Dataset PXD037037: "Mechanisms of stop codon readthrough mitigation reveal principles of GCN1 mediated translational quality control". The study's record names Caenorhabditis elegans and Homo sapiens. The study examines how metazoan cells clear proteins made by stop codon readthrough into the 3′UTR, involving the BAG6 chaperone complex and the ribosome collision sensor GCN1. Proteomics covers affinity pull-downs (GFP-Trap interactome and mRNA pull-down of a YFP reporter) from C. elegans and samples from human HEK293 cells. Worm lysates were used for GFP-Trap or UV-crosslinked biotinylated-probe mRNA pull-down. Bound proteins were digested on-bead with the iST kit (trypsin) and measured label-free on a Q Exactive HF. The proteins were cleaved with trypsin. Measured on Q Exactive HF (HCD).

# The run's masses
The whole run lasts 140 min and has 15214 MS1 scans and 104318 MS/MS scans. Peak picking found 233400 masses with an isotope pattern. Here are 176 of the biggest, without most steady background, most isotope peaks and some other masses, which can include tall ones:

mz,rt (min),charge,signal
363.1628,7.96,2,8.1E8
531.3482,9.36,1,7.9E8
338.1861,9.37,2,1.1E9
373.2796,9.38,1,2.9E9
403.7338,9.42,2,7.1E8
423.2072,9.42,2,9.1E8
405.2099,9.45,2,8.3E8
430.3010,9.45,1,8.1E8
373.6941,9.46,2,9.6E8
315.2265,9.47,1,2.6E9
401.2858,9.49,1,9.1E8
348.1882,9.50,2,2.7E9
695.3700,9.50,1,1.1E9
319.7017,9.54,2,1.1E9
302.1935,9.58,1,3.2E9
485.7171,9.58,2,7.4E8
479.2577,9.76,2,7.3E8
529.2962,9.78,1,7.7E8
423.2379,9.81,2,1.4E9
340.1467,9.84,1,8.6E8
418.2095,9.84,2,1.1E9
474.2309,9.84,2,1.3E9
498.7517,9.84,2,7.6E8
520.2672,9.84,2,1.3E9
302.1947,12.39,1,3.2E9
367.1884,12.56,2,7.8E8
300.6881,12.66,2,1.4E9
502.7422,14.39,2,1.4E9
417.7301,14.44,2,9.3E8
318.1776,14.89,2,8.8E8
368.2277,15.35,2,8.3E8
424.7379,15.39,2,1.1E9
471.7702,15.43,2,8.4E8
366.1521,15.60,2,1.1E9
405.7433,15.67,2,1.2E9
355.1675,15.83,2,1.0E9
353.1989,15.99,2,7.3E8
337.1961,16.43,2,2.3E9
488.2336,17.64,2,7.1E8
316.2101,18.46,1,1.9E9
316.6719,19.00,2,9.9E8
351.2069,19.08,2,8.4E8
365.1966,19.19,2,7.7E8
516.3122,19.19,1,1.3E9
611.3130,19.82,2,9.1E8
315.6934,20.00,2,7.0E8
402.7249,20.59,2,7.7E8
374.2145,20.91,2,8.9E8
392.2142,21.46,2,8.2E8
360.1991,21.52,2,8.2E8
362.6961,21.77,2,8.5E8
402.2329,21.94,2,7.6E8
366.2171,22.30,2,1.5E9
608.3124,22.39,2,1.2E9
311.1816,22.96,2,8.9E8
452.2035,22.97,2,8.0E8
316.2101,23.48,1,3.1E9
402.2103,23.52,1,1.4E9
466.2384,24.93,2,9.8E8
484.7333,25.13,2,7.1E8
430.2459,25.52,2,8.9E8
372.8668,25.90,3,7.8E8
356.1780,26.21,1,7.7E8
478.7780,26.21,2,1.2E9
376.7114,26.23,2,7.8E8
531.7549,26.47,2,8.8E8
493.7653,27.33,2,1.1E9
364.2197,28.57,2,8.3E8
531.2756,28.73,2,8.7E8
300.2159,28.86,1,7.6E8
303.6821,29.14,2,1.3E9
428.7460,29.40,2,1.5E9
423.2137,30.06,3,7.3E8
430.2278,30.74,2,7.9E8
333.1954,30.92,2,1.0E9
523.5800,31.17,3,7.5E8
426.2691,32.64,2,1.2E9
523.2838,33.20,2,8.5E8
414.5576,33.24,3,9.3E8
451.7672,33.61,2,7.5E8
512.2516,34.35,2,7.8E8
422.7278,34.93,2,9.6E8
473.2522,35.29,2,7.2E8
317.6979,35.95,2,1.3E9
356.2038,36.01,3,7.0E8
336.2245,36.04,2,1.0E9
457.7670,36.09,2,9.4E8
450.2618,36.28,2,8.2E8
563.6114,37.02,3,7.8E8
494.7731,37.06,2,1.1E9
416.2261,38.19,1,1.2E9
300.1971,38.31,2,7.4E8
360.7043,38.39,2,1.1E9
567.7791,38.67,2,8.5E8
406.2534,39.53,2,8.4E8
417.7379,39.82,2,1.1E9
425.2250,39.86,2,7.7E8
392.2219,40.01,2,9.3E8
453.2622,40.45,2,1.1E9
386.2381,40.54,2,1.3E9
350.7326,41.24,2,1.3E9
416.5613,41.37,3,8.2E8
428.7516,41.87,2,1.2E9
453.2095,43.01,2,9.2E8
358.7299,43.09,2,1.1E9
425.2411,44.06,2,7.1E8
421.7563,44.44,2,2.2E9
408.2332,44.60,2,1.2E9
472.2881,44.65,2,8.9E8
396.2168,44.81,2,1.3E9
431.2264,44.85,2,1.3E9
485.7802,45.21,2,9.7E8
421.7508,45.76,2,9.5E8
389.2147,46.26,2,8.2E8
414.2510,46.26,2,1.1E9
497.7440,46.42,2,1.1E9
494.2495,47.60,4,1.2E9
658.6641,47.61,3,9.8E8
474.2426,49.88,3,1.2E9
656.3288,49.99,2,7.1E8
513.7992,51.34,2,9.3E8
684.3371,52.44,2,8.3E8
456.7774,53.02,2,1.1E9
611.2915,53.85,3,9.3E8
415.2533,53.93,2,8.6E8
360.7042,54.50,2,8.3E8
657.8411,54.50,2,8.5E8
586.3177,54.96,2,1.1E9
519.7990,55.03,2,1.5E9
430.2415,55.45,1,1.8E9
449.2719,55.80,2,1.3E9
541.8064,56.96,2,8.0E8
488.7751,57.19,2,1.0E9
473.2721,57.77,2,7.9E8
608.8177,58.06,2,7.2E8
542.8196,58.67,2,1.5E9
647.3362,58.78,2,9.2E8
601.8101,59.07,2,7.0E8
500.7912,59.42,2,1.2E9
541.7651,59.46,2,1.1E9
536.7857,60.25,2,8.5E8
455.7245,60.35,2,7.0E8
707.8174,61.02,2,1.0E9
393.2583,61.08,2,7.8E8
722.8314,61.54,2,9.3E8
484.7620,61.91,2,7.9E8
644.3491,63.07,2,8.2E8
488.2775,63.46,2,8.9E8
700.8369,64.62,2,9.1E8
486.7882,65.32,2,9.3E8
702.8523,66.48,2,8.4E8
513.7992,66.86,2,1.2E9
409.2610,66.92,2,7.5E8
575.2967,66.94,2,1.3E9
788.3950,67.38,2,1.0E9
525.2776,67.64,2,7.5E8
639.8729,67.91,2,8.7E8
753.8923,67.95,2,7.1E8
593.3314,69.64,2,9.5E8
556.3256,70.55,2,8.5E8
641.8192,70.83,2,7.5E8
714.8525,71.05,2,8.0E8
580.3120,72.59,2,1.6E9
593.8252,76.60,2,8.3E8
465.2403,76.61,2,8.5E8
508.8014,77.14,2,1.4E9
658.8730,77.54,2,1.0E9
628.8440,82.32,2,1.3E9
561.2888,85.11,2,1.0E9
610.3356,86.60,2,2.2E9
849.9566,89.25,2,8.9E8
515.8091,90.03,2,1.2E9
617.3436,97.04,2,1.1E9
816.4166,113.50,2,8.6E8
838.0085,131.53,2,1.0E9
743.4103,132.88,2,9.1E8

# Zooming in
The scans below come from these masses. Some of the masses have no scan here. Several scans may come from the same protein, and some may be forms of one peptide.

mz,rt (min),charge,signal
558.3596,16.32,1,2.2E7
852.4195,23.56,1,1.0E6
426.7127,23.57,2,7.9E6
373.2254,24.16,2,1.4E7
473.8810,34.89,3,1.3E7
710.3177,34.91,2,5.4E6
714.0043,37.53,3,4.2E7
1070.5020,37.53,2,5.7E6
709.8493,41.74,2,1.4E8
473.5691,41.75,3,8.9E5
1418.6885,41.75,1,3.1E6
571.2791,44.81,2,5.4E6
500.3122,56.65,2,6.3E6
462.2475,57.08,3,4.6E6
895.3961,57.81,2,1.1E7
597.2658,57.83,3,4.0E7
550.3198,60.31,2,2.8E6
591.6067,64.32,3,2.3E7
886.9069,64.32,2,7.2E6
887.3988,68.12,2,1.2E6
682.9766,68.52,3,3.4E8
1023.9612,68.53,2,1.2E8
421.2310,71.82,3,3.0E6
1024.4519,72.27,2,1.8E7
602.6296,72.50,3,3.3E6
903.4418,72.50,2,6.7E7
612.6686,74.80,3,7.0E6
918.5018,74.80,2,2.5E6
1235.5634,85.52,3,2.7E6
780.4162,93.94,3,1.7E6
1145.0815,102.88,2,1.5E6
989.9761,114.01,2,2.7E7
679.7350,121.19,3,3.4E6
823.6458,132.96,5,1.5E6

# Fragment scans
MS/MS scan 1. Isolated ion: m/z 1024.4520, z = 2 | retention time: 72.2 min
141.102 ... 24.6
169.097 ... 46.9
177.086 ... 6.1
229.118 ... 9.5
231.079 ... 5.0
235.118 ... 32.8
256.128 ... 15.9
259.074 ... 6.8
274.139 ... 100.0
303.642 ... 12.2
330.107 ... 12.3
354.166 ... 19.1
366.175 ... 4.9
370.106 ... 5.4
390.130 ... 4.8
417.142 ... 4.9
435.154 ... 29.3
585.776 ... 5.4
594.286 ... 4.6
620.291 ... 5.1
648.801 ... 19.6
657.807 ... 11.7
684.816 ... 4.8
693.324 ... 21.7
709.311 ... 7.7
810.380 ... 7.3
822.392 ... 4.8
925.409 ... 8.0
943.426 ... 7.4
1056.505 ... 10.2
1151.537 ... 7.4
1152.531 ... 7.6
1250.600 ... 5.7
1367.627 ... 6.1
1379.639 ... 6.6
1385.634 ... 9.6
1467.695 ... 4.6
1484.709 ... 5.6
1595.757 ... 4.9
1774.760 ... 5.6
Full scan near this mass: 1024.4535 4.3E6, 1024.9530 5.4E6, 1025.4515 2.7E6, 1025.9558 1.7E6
Peptide candidates: unidentified

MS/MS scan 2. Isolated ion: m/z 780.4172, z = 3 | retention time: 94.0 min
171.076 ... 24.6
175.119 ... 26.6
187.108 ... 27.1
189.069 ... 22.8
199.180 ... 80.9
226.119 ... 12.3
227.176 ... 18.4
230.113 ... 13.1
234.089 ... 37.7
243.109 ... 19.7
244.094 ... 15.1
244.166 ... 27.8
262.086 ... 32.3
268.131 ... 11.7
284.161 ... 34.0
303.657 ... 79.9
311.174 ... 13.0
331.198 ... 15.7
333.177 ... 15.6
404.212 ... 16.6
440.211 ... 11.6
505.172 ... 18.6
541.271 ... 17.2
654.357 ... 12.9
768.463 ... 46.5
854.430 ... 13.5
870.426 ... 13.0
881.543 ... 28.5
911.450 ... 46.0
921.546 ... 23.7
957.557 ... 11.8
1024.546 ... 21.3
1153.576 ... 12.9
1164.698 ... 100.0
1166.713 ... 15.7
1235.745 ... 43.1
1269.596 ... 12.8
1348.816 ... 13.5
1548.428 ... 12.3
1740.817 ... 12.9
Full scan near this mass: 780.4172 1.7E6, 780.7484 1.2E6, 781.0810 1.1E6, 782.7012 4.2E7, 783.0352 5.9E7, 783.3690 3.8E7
Peptide candidates: {"C[Carbamidomethyl]TGGEVGATSALAPK[Carboxymethyl]IGPLGLSPK": "uncertain, 40%"}
Protein: Large ribosomal subunit protein uL11 (RPL12, P30050, Homo sapiens), if the peptide is right
Peak labels: y11 = 1164.698, y8 = 768.463, b19-17^2 = 911.450, y12 = 1235.745, a2 = 234.089, internal PK[Carboxymethyl] = 284.161, b2 = 262.086, y9 = 881.543, y2 = 244.166, b5 = 505.172, y3 = 331.198, internal GGE = 244.094, b18-18^2 = 854.430, y13 = 1348.816, internal GAT = 230.113

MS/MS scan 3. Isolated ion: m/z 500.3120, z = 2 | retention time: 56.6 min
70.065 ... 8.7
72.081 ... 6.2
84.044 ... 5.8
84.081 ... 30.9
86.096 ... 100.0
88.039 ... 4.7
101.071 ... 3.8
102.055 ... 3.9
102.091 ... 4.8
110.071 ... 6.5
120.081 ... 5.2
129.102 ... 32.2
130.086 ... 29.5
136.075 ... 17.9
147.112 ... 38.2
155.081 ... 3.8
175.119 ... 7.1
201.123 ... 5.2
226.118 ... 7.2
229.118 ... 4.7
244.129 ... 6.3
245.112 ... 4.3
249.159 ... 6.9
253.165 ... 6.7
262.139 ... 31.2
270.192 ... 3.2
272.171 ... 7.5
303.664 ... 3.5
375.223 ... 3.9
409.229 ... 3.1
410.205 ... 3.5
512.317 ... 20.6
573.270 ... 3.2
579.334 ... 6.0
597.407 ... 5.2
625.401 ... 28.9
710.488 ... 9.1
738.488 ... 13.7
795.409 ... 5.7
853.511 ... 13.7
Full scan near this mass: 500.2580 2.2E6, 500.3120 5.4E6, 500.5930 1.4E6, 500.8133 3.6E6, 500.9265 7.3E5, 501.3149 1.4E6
Peptide candidates: {"LRLEIIDK": "secure, 99%"}
Protein: Mitochondrial disaggregase (CLPB, Q9H078, Homo sapiens)
Peak labels: imm. L/I = 86.096, y1 = 147.112, y1-18 = 129.102, y2 = 262.139, imm. K-17 = 84.081, y1-17 = 130.086, b5 = 625.401, b4 = 512.317, b7 = 853.511, b6 = 738.488, a6 = 710.488, b2-17 = 253.165, y2-18 = 244.129, imm. E-18 = 84.044, a5 = 597.407, internal ID-28 = 201.123, internal ID = 229.118, imm. D = 88.039, y2-17 = 245.112, y3 = 375.223, imm. E = 102.055, b2 = 270.192

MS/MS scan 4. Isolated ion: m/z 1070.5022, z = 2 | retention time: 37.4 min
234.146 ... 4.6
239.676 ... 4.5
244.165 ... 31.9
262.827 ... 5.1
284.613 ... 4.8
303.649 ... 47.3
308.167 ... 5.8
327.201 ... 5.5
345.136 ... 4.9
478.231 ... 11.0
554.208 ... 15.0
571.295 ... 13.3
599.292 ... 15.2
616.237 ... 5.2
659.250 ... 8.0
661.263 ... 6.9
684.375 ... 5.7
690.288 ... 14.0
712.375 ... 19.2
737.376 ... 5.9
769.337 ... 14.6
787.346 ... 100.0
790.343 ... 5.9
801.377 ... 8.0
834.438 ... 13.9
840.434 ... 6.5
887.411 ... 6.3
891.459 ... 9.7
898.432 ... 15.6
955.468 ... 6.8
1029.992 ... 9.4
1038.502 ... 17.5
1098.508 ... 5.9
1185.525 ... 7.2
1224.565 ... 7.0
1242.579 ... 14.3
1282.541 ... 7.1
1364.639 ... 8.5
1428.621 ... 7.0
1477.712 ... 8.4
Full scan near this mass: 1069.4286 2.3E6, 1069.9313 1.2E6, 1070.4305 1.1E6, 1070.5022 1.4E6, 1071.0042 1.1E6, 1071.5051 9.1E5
Peptide candidates: {"LYQGHLQEESGPPPESM[Oxidation]PK": "secure, 99%"}
Protein: Small ribosomal subunit protein mS40 (MRPS18B, Q9Y676, Homo sapiens)
Peak labels: y2 = 244.165, b6 = 712.375, prec-64^2 = 1038.502, y8 = 898.432, b5 = 599.292, b11 = 1242.579, y8-64 = 834.438, a5 = 571.295, y4 = 478.231, y9-64 = 891.459, y14-64 = 1477.712, y7 = 801.377, b11-18 = 1224.565, y13 = 1428.621, b7 = 840.434, b9 = 1098.508, y7-64 = 737.376, y3-64 = 327.201

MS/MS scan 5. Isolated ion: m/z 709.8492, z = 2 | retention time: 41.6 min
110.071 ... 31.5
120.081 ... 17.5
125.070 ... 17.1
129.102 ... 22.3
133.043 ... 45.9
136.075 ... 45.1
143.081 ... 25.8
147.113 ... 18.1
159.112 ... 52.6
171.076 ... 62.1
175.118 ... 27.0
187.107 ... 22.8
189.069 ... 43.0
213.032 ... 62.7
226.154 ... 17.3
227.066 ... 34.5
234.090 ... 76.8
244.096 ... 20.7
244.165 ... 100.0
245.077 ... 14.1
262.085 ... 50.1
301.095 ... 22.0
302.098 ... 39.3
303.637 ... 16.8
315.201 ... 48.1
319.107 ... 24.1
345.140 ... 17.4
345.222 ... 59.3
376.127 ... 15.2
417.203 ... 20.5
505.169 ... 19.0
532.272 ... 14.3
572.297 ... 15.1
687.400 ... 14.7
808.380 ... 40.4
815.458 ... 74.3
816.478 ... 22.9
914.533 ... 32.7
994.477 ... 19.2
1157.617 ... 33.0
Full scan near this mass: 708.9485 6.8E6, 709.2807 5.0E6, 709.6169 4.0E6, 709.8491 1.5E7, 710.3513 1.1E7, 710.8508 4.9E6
Peptide candidates: {"C[Carbamidomethyl]TGGEVGATSALAPK": "secure, 99%"}
Protein: Large ribosomal subunit protein uL11 (RPL12, P30050, Homo sapiens)
Peak labels: y2 = 244.165, a2 = 234.090, y9 = 815.458, b2 = 262.085, y3 = 315.201, a1 = 133.043, y13 = 1157.617, y10 = 914.533, b3 = 319.107, y1-18 = 129.102, b3-18 = 301.095, b5 = 505.169, y1 = 147.113, internal TGGE = 345.140, y2-18 = 226.154, b4 = 376.127, y7 = 687.400

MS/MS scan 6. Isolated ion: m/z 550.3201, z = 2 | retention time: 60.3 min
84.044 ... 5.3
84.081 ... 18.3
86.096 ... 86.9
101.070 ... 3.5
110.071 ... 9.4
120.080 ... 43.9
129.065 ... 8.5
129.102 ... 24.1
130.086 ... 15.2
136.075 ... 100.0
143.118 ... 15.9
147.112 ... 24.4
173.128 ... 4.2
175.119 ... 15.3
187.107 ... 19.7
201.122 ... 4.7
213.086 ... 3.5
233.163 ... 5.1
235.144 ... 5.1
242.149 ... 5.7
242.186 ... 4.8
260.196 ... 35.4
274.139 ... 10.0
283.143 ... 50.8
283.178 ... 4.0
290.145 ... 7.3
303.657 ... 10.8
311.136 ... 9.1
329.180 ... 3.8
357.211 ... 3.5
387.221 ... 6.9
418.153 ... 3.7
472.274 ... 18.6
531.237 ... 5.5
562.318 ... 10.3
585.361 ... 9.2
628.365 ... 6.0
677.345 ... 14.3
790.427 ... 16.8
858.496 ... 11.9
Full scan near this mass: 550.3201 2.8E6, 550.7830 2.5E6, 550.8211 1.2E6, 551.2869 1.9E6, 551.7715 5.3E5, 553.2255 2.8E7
Peptide candidates: {"AGLSK[Carboxymethyl]LPDLK": "favoured, 75%"}
Protein: Mitochondrial import receptor subunit TOM20 homolog (TOMM20, Q15388, Homo sapiens), if the peptide is right
Peak labels: imm. L/I = 86.096, y2 = 260.196, y1 = 147.112, y1-18 = 129.102, y4 = 472.274, imm. K-17 = 84.081, y1-17 = 130.086, y7 = 858.496, y5 = 585.361, b2 = 129.065, internal LSK[Carboxymethyl] = 387.221, b6 = 628.365, b3 = 242.149, y2-18 = 242.186, b4 = 329.180, a2 = 101.070, y3-18 = 357.211

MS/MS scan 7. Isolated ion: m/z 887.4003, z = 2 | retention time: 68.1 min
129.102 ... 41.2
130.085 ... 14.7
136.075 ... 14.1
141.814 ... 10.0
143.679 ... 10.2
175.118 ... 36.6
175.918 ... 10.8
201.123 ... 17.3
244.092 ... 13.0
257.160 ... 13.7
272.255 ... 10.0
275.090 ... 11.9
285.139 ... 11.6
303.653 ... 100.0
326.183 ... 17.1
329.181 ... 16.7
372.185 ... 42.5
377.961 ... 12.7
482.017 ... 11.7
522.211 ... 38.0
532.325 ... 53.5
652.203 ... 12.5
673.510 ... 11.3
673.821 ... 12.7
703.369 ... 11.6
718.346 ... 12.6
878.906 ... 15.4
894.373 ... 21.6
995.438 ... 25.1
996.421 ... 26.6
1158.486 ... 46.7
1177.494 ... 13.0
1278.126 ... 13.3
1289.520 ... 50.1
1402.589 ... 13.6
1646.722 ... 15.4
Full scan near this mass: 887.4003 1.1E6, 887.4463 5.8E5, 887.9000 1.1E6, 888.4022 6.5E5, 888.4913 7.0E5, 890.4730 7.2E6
Peptide candidates: no peptide assigned

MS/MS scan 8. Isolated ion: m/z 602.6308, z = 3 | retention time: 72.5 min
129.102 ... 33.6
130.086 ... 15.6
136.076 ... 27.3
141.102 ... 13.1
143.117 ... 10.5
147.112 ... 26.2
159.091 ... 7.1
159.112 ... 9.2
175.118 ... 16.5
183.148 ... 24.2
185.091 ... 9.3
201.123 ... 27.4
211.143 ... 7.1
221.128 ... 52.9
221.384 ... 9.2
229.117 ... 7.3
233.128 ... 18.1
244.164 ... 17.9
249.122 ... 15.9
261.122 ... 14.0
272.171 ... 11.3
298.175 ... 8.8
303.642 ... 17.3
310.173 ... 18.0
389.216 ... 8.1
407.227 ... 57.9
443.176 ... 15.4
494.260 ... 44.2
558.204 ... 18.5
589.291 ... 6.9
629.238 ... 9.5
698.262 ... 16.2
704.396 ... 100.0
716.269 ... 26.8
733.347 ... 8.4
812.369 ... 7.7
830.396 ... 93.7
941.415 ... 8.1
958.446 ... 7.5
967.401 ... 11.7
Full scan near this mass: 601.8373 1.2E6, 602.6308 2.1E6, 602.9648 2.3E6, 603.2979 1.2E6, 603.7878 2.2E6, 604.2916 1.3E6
Peptide candidates: {"APSEEDSLSSVPISPYK": "probable, 90%"}
Protein: Small ribosomal subunit protein mS40 (MRPS18B, Q9Y676, Homo sapiens)
Peak labels: y6 = 704.396, y3 = 407.227, y4 = 494.260, y1-18 = 129.102, internal SL = 201.123, imm. Y = 136.076, b7 = 716.269, y1 = 147.112, internal PI-28 = 183.148, internal PSEED = 558.204, internal PY-28 = 233.128, y2 = 310.173, b7-18 = 698.262, y1-17 = 130.086, internal PSEE = 443.176, internal PY = 261.122, a2 = 141.102, b6 = 629.238, internal PS = 185.091, internal PIS = 298.175, y3-18 = 389.216, internal PI = 211.143

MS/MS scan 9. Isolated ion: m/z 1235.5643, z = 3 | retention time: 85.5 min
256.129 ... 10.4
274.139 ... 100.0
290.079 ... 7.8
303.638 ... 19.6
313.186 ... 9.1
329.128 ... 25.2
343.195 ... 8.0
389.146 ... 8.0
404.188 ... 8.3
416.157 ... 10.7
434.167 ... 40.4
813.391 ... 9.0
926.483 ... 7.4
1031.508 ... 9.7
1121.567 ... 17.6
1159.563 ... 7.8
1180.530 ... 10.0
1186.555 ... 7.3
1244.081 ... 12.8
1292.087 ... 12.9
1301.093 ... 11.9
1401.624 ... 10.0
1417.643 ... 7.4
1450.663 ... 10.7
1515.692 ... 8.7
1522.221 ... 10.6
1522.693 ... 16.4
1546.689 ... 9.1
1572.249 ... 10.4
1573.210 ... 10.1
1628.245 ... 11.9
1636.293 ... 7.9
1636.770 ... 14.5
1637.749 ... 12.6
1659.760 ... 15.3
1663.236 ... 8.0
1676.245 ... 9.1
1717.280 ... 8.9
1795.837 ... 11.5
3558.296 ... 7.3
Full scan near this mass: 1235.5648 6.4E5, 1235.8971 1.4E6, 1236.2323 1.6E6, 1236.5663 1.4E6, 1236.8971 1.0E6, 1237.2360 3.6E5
Peptide candidates: {"EILGTAQSVGC[Carbamidomethyl]NVDGR[Deamidated]HPHDIIDDINSGAVEC[Carbamidomethyl]PAS": "outside chance, 30%", "EILGTAQSVGC[Carbamidomethyl]N[Deamidated]VDGRHPHDIIDDINSGAVEC[Carbamidomethyl]PAS": "outside chance, 15%", "EILGTAQ[Deamidated]SVGC[Carbamidomethyl]NVDGRHPHDIIDDINSGAVEC[Carbamidomethyl]PAS": "outside chance, 10%"}
Protein: Large ribosomal subunit protein uL11 (RPL12, P30050, Homo sapiens), if the peptide is right
Peak labels under the best match: y3 = 274.139, y4 = 434.167, internal C[Carbamidomethyl]PA = 329.128, b24-18^2 = 1292.087, y31-18^2 = 1637.749, b24^2 = 1301.093, b17 = 1795.837, y4-18 = 416.157, b29^2 = 1522.221, y3-18 = 256.129, internal VEC[Carbamidomethyl] = 389.146, internal LGTA = 343.195, b31^2 = 1636.293, internal EC[Carbamidomethyl] = 290.079

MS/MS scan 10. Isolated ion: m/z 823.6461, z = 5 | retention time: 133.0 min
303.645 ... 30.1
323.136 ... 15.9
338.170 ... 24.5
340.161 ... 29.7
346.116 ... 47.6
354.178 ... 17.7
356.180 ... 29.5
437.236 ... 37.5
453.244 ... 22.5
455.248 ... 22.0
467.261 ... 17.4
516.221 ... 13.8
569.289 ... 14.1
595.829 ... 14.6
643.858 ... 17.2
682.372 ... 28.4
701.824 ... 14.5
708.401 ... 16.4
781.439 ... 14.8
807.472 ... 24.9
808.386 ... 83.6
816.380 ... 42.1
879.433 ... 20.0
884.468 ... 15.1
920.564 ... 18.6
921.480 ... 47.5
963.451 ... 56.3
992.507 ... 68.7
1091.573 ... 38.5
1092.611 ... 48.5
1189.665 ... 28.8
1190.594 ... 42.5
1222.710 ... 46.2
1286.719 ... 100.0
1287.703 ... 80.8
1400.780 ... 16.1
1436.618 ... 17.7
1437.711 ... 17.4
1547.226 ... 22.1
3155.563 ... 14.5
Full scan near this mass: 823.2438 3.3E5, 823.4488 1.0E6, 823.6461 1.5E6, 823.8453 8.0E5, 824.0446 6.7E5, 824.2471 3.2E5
Peptide candidates: {"GVDHLTNAIAVC[Carbamidomethyl]GQPQQLLQVLQQTLPPPVFQM[Oxidation]LLTK with an M+2 precursor": "uncertain, 55%"}
Protein: Mitochondrial import receptor subunit TOM20 homolog (TOMM20, Q15388, Homo sapiens), if the peptide is right
Peak labels: y11 = 1286.719, b8 = 808.386, b10 = 992.507, y9 = 1092.611, internal C[Carbamidomethyl]GQ = 346.116, b9 = 921.480, y11-64 = 1222.710, b11 = 1091.573, y10 = 1189.665, internal QPQ = 354.178, internal PQQL = 467.261, y11^2 = 643.858, internal PQQLLQ = 708.401

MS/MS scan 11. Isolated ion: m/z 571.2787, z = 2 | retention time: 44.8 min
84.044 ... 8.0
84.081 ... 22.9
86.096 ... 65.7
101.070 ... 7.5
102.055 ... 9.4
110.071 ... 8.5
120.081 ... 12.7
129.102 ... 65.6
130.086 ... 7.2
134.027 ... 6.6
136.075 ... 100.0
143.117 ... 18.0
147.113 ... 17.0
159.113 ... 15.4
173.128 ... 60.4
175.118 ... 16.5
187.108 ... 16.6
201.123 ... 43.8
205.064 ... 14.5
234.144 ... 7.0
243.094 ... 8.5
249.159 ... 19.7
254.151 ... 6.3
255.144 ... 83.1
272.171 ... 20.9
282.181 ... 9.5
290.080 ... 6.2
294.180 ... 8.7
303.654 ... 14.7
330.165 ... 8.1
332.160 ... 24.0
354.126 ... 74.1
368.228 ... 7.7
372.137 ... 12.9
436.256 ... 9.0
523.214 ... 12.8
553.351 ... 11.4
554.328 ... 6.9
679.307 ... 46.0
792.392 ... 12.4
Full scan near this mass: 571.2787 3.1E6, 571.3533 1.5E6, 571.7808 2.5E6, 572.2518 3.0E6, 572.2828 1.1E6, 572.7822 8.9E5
Peptide candidates: {"VSYIGVC[Carbamidomethyl]Q[Deamidated]SK": "secure, 99%"}
Protein: OCIA domain-containing protein 2 (OCIAD2, Q56VL3, Homo sapiens)
Peak labels: imm. Y = 136.075, imm. L/I = 86.096, y1-18 = 129.102, y6 = 679.307, b3-18 = 332.160, imm. K-17 = 84.081, y1 = 147.113, b2 = 187.108, a2 = 159.113, y4 = 523.214, y7 = 792.392, y1-17 = 130.086, y2 = 234.144

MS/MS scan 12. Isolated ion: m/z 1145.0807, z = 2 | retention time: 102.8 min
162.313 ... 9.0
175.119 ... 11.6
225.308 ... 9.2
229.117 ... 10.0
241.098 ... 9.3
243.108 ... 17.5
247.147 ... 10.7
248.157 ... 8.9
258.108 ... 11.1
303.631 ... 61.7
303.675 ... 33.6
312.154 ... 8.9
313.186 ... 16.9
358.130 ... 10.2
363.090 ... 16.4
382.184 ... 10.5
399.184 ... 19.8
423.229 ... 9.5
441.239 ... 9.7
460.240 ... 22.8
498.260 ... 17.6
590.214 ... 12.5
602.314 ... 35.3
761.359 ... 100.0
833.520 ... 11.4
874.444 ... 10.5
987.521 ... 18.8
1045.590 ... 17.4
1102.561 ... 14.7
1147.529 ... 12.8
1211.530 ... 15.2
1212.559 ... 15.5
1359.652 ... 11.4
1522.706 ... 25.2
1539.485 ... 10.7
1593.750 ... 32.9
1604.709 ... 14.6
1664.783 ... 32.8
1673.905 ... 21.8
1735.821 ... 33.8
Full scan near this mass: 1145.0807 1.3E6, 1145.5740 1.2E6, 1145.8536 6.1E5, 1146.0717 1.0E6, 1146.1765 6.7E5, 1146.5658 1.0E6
Peptide candidates: unassigned

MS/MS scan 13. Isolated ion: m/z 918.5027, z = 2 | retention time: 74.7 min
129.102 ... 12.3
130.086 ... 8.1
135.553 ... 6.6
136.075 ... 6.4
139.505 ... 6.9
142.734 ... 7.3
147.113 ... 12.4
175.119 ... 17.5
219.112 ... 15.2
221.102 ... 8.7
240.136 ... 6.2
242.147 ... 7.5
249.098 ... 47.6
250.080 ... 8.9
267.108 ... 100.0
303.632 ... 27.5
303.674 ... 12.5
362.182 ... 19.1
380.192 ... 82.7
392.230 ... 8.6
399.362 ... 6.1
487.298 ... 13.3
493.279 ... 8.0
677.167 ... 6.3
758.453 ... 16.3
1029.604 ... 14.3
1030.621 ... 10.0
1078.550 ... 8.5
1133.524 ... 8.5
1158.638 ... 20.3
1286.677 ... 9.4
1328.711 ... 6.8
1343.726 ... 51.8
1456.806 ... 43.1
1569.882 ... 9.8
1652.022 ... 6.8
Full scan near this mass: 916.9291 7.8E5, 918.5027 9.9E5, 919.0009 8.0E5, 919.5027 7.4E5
Peptide candidates: {"EHIIGQESAIATVGAAIR": "probable, 90%"}
Protein: Mitochondrial disaggregase (CLPB, Q9H078, Homo sapiens)
Peak labels: b2 = 267.108, b3 = 380.192, y14 = 1343.726, b2-18 = 249.098, y15 = 1456.806, y12 = 1158.638, b3-18 = 362.182, y1 = 175.119, y8 = 758.453, y11 = 1029.604, y5 = 487.298, y16 = 1569.882, b10 = 1078.550, b4 = 493.279

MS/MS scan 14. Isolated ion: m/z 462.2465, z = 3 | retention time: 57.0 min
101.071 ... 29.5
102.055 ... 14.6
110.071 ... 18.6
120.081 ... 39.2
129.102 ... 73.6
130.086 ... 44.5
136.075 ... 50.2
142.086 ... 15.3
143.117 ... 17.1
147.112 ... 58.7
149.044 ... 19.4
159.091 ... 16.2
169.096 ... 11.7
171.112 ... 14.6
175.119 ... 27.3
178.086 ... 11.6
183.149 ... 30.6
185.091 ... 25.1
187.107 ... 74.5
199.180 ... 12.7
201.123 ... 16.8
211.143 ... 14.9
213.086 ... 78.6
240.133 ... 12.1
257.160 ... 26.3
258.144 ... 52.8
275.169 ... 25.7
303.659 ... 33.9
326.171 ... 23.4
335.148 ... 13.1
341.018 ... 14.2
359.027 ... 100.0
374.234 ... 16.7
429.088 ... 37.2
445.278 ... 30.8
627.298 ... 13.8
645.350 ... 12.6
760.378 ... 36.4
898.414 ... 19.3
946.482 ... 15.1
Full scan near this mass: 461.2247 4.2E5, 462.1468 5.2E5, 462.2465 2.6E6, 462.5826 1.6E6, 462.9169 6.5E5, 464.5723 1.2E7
Peptide candidates: {"LPDLK[Carboxymethyl]DAEAVQK": "favoured, 75%"}
Protein: Mitochondrial import receptor subunit TOM20 homolog (TOMM20, Q15388, Homo sapiens), if the peptide is right
Peak labels: y1-18 = 129.102, y1 = 147.112, y2-17 = 258.144, y1-17 = 130.086, y7 = 760.378, y4 = 445.278, a2 = 183.149, imm. Q = 101.071, y2-18 = 257.160, y2 = 275.169, b3 = 326.171, y3 = 374.234, y8 = 946.482, b2 = 211.143, imm. E = 102.055, internal PDLK[Carboxymethyl]D = 627.298, y6 = 645.350

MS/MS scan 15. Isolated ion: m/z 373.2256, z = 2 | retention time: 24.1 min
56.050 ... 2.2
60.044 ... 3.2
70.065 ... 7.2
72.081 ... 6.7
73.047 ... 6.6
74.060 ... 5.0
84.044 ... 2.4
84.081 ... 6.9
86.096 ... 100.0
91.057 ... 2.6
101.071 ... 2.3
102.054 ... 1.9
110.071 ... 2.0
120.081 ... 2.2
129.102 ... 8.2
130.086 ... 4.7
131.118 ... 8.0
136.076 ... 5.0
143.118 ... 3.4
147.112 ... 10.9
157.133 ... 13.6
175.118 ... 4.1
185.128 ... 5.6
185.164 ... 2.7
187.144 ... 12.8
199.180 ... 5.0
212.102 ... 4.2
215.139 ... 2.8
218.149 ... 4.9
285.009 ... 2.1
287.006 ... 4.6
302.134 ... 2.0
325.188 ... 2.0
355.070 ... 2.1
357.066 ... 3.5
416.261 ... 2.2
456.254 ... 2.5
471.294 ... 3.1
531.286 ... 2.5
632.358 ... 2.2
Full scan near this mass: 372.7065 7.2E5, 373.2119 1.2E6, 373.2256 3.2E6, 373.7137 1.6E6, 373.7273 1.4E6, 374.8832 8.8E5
Peptide candidates: {"LAETLAK": "favoured, 75%", "TLAEIAK": "outside chance, 10%", "TAELLAK": "outside chance, 10%"}
Protein: Ran GTPase-activating protein 1 (RANGAP1, P46060, Homo sapiens), if the peptide is right
Peak labels under the best match: imm. L/I = 86.096, a2 = 157.133, internal TL-28 = 187.144, y1 = 147.112, y1-18 = 129.102, imm. K-17 = 84.081, b2 = 185.128, imm. T = 74.060, y2 = 218.149, y1-17 = 130.086, internal TL = 215.139, imm. E-18 = 84.044, y6 = 632.358, internal AET = 302.134, imm. E = 102.054

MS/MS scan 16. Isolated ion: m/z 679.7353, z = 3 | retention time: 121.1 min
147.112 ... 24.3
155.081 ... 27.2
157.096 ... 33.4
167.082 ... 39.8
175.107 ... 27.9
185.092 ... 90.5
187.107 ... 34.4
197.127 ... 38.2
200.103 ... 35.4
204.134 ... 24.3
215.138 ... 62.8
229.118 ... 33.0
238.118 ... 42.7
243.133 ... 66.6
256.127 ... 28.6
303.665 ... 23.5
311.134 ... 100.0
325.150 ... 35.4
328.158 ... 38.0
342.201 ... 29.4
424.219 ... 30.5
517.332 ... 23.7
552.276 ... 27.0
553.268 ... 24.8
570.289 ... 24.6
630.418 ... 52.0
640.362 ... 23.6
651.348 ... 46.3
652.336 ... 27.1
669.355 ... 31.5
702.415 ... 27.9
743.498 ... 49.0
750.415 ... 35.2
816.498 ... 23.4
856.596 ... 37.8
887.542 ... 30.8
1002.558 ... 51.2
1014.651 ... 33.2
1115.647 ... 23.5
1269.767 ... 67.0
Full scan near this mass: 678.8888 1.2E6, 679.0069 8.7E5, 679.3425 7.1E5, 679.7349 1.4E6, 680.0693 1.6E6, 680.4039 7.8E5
Peptide candidates: {"QAQIEVVPSASALIIK[Carboxymethyl]ALK": "favoured, 70%"}
Protein: Large ribosomal subunit protein uL11 (RPL12, P30050, Homo sapiens), if the peptide is right
Peak labels: b3-17 = 311.134, internal PS = 185.092, y12 = 1269.767, internal IE = 243.133, internal IE-28 = 215.138, y5 = 630.418, y6 = 743.498, b6-18 = 651.348, internal PSA-18 = 238.118, internal PS-18 = 167.082, internal VP = 197.127, b3 = 328.158, y7 = 856.596, b2 = 200.103, b7-18 = 750.415, internal PS-28 = 157.096, y9 = 1014.651, internal EV = 229.118, b6 = 669.355, b4-17 = 424.219, internal IEV = 342.201, internal PSA = 256.127, b6-17 = 652.336, b5-18 = 552.276, b5-17 = 553.268, b5 = 570.289, y1 = 147.112, y4 = 517.332

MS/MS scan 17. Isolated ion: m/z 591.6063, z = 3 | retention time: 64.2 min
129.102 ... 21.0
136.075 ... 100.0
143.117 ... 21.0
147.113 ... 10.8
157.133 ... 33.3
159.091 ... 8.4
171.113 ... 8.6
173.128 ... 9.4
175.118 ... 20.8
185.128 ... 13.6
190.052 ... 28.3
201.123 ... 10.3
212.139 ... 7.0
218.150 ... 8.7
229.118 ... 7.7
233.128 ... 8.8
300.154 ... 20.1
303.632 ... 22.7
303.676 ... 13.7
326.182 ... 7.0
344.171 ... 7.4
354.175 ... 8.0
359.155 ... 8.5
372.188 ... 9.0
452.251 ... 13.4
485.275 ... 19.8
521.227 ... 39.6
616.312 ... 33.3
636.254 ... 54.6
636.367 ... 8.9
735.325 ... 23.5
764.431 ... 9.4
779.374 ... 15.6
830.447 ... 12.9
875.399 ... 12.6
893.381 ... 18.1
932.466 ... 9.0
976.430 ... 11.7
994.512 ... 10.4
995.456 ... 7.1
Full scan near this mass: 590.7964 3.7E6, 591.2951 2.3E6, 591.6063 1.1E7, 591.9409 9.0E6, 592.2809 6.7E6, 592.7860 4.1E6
Peptide candidates: {"KGADIMYTGTVDC[Carbamidomethyl]WR": "secure, 99%"}
Protein: ADP/ATP translocase 3 (SLC25A6, P12236, Homo sapiens) (or a close relative)
Peak labels: imm. Y = 136.075, y4 = 636.254, y3 = 521.227, b6 = 616.312, y5 = 735.325, y1 = 175.118, internal ADI = 300.154, b5 = 485.275, y7 = 893.381, b7 = 779.374, y8-18 = 976.430, internal TV = 201.123, internal TV-28 = 173.128, b4 = 372.188, y5-18^2 = 359.155, imm. W = 159.091, b4-18 = 354.175, internal DI = 229.118, y2-17 = 344.171

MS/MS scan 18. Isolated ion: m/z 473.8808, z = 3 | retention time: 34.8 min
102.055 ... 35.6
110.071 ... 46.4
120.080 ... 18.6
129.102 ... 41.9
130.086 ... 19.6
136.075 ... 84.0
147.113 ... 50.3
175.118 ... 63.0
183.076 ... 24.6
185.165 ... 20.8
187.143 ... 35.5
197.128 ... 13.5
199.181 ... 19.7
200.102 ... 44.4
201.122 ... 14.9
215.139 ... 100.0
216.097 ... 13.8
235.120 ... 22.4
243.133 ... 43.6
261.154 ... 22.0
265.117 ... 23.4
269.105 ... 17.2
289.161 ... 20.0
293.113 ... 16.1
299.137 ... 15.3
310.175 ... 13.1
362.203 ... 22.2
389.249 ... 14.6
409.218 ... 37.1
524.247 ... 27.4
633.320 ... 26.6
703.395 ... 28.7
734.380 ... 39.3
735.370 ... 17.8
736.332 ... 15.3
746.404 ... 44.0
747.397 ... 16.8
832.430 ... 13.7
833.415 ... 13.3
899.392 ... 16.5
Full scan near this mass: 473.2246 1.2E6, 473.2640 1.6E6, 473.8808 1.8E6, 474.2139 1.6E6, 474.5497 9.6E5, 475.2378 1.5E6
Peptide candidates: {"NEM[Oxidation]GHTPLDYAR": "probable, 90%"}
Protein: Mitochondrial disaggregase (CLPB, Q9H078, Homo sapiens)
Peak labels: imm. Y = 136.075, y1 = 175.118, imm. H = 110.071, y6 = 734.380, y3 = 409.218, imm. E = 102.055, y4 = 524.247, a2 = 216.097

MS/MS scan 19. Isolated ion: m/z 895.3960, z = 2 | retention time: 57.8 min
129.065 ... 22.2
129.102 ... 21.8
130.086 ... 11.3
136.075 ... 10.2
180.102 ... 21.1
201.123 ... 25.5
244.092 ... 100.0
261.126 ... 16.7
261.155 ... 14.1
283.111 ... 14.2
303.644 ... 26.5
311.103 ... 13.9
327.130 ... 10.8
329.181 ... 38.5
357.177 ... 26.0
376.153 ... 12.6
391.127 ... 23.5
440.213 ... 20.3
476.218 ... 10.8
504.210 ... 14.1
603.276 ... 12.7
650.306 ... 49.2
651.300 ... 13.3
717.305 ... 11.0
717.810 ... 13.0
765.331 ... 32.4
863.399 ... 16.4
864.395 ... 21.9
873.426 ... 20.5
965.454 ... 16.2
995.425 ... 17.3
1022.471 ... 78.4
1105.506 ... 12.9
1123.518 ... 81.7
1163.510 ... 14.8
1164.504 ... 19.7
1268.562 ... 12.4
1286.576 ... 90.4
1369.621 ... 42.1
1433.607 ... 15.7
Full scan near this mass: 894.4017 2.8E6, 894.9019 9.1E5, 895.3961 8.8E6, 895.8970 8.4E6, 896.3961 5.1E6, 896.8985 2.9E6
Peptide candidates: {"GADIM[Oxidation]YTGTVDC[Carbamidomethyl]WR[Deamidated]K": "probable, 90%"}
Protein: ADP/ATP translocase 3 (SLC25A6, P12236, Homo sapiens) (or a close relative)
Peak labels: b3 = 244.092, y10 = 1286.576, y9 = 1123.518, y8 = 1022.471, y4 = 650.306, y11-64 = 1369.621, a4 = 329.181, y5 = 765.331, b4 = 357.177, internal TV = 201.123, b2 = 129.065, y6 = 864.395, y1-18 = 129.102, b5-64 = 440.213, internal IM[Oxidation] = 261.126, prec-64^2 = 863.399, y7 = 965.454, y11 = 1433.607, internal M[Oxidation]Y-28 = 283.111, b5 = 504.210, internal M[Oxidation]Y = 311.103, y11^2+i = 717.810, y9-18 = 1105.506, b6-64 = 603.276, internal DIM[Oxidation] = 376.153, y10-18 = 1268.562, y1-17 = 130.086, y11^2 = 717.305, a5 = 476.218, imm. Y = 136.075

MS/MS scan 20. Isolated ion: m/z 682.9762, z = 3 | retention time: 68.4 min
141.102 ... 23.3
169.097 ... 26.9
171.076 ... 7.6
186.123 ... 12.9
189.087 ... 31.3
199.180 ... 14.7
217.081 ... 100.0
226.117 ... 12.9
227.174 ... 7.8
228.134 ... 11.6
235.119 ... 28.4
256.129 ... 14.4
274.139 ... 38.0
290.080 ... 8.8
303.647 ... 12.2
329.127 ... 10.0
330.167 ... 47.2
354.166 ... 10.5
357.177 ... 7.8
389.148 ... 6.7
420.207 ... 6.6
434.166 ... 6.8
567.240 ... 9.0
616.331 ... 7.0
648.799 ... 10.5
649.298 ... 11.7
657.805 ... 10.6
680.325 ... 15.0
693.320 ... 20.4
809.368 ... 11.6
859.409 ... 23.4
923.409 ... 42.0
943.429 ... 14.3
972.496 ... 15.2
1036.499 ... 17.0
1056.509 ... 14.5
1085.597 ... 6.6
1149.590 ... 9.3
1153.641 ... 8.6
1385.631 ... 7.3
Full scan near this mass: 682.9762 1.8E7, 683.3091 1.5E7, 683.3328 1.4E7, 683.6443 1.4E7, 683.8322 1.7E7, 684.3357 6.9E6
Peptide candidates: {"HPHDIIDDINSGAVEC[Carbamidomethyl]PAS": "probable, 90%"}
Protein: Large ribosomal subunit protein uL11 (RPL12, P30050, Homo sapiens)
Peak labels: y3 = 274.139, b2 = 235.119, b13^2 = 693.320, b9 = 1056.509, y3-18 = 256.129, b8 = 943.429, b12-17^2 = 649.298, internal GAV = 228.134, b12^2 = 657.805, b3-18 = 354.166, b12-18^2 = 648.799, internal C[Carbamidomethyl]PA = 329.127, internal GAVE = 357.177, b13 = 1385.631, y4 = 434.166, internal VEC[Carbamidomethyl] = 389.148
Probable co-eluting peptide: SELLNELM[Oxidation]DSAK, 2+, precursor 683.33. Ions: b2 = 217.081, b3 = 330.167, y4 = 420.207, y5 = 567.240, y6 = 680.325, y7 = 809.368, y8 = 923.409, y9 = 1036.499

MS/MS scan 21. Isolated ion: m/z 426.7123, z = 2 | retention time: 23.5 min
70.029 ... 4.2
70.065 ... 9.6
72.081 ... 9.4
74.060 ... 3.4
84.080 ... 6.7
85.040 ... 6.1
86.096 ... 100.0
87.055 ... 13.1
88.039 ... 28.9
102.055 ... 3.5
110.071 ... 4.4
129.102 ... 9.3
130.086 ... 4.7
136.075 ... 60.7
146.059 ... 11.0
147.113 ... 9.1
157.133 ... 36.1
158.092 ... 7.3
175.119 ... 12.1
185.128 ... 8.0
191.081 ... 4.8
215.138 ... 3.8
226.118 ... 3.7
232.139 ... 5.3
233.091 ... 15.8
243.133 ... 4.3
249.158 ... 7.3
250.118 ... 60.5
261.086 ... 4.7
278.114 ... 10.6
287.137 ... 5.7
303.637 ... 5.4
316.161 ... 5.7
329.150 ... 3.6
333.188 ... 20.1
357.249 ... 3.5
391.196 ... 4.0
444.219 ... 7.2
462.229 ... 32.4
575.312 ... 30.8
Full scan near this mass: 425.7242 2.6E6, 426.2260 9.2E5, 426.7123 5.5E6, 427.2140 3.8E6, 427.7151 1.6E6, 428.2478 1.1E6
Peptide candidates: {"NYLETGR": "secure, 99%"}
Protein: Adenosine 3'-phospho 5'-phosphosulfate transporter 1 (SLC35B2, Q8TB61, Homo sapiens)
Peak labels: imm. L/I = 86.096, imm. Y = 136.075, a2 = 250.118, y4 = 462.229, y5 = 575.312, y3 = 333.188, a1 = 87.055, y1 = 175.119, b2 = 278.114, y1-17 = 158.092, y4-18 = 444.219, y3-17 = 316.161, y2 = 232.139, b2-17 = 261.086, internal LE = 243.133, b3 = 391.196, internal LE-28 = 215.138, imm. E = 102.055, imm. T = 74.060

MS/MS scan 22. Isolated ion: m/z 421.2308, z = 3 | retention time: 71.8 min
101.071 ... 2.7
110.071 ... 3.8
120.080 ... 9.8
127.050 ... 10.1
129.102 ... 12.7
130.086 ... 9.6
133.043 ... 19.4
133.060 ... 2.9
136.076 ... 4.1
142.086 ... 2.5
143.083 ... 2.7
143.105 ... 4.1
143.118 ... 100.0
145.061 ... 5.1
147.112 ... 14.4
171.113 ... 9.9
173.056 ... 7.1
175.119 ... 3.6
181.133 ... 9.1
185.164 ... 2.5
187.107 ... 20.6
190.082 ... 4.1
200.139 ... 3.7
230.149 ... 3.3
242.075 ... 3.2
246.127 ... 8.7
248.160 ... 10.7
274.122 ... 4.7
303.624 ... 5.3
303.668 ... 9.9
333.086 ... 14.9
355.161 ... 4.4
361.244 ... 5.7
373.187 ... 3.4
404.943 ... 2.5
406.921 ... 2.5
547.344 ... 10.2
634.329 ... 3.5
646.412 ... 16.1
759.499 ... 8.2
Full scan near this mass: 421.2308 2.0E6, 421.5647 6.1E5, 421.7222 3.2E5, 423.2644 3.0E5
Peptide candidates: {"GLGDC[Carbamidomethyl]LVK[Carboxymethyl]ITK": "favoured, 75%"}
Protein: ADP/ATP translocase 3 (SLC25A6, P12236, Homo sapiens), if the peptide is right
Peak labels: a2 = 143.118, imm. C(cam) = 133.043, y5 = 646.412, internal GDC[Carbamidomethyl] = 333.086, y1 = 147.112, y1-18 = 129.102, y2 = 248.160, y4 = 547.344, b2 = 171.113, y1-17 = 130.086, internal C[Carbamidomethyl]L-28 = 246.127, y6 = 759.499, internal GD = 173.056, y3 = 361.244, internal GD-28 = 145.061, internal C[Carbamidomethyl]L = 274.122, a3 = 200.139, internal C[Carbamidomethyl]LV = 373.187, y2-18 = 230.149

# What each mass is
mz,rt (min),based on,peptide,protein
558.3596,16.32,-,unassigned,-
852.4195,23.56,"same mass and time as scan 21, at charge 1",NYLETGR,SLC35B2
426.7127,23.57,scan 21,NYLETGR,SLC35B2
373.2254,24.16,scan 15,LAETLAK (uncertain),"RANGAP1, if the peptide is right"
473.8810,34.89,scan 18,NEM[Oxidation]GHTPLDYAR,CLPB
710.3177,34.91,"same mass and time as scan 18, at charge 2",NEM[Oxidation]GHTPLDYAR,CLPB
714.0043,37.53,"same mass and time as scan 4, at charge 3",LYQGHLQEESGPPPESM[Oxidation]PK,MRPS18B
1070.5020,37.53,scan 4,LYQGHLQEESGPPPESM[Oxidation]PK,MRPS18B
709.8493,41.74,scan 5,C[Carbamidomethyl]TGGEVGATSALAPK,RPL12
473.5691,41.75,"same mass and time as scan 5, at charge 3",C[Carbamidomethyl]TGGEVGATSALAPK,RPL12
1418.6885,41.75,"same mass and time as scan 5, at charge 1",C[Carbamidomethyl]TGGEVGATSALAPK,RPL12
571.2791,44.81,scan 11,VSYIGVC[Carbamidomethyl]Q[Deamidated]SK,OCIAD2
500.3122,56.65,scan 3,LRLEIIDK,CLPB
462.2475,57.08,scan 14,LPDLK[Carboxymethyl]DAEAVQK (uncertain),"TOMM20, if the peptide is right"
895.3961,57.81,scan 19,GADIM[Oxidation]YTGTVDC[Carbamidomethyl]WR[Deamidated]K,SLC25A6 (or a close relative)
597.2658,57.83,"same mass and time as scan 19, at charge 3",GADIM[Oxidation]YTGTVDC[Carbamidomethyl]WR[Deamidated]K,SLC25A6 (or a close relative)
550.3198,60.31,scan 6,AGLSK[Carboxymethyl]LPDLK (uncertain),"TOMM20, if the peptide is right"
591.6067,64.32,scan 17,KGADIMYTGTVDC[Carbamidomethyl]WR,SLC25A6 (or a close relative)
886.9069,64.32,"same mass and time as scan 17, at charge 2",KGADIMYTGTVDC[Carbamidomethyl]WR,SLC25A6 (or a close relative)
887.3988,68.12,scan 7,unassigned,-
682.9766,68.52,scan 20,HPHDIIDDINSGAVEC[Carbamidomethyl]PAS,RPL12
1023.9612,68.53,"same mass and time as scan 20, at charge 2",HPHDIIDDINSGAVEC[Carbamidomethyl]PAS,RPL12
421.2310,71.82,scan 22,GLGDC[Carbamidomethyl]LVK[Carboxymethyl]ITK (uncertain),"SLC25A6, if the peptide is right"
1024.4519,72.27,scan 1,unassigned,-
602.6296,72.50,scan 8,APSEEDSLSSVPISPYK,MRPS18B
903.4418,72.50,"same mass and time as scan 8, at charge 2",APSEEDSLSSVPISPYK,MRPS18B
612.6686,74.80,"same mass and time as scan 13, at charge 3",EHIIGQESAIATVGAAIR,CLPB
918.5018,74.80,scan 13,EHIIGQESAIATVGAAIR,CLPB
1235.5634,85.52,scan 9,EILGTAQSVGC[Carbamidomethyl]NVDGR[Deamidated]HPHDIIDDINSGAVEC[Carbamidomethyl]PAS (only a guess),"RPL12, if the peptide is right"
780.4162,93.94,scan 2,C[Carbamidomethyl]TGGEVGATSALAPK[Carboxymethyl]IGPLGLSPK (only a guess),"RPL12, if the peptide is right"
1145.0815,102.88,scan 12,unassigned,-
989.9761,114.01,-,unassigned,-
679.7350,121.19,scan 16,QAQIEVVPSASALIIK[Carboxymethyl]ALK (uncertain),"RPL12, if the peptide is right"
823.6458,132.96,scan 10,GVDHLTNAIAVC[Carbamidomethyl]GQPQQLLQVLQQTLPPPVFQM[Oxidation]LLTK with an M+2 precursor (uncertain),"TOMM20, if the peptide is right"

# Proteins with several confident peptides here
- Scans 3, 13 and 18: 3 peptides of Mitochondrial disaggregase (CLPB, Q9H078, Homo sapiens). These scans cover residues 296-307, 345-362 and 678-685 of its 707 residues.
- Scans 4 and 8: 2 peptides of Small ribosomal subunit protein mS40 (MRPS18B, Q9Y676, Homo sapiens). These scans cover residues 36-52 and 219-237 of its 258 residues.
- Scans 5 and 20: 2 peptides of Large ribosomal subunit protein uL11 (RPL12, P30050, Homo sapiens). These scans cover residues 17-31 and 147-165 of its 165 residues. Scans 2, 9 and 16 may belong here too.
- Scans 17 and 19: 2 peptides of ADP/ATP translocase 3 (SLC25A6, P12236, Homo sapiens). These scans cover residues 245-260 of its 298 residues. Each could also come from a close relative. Scan 22 may belong here too.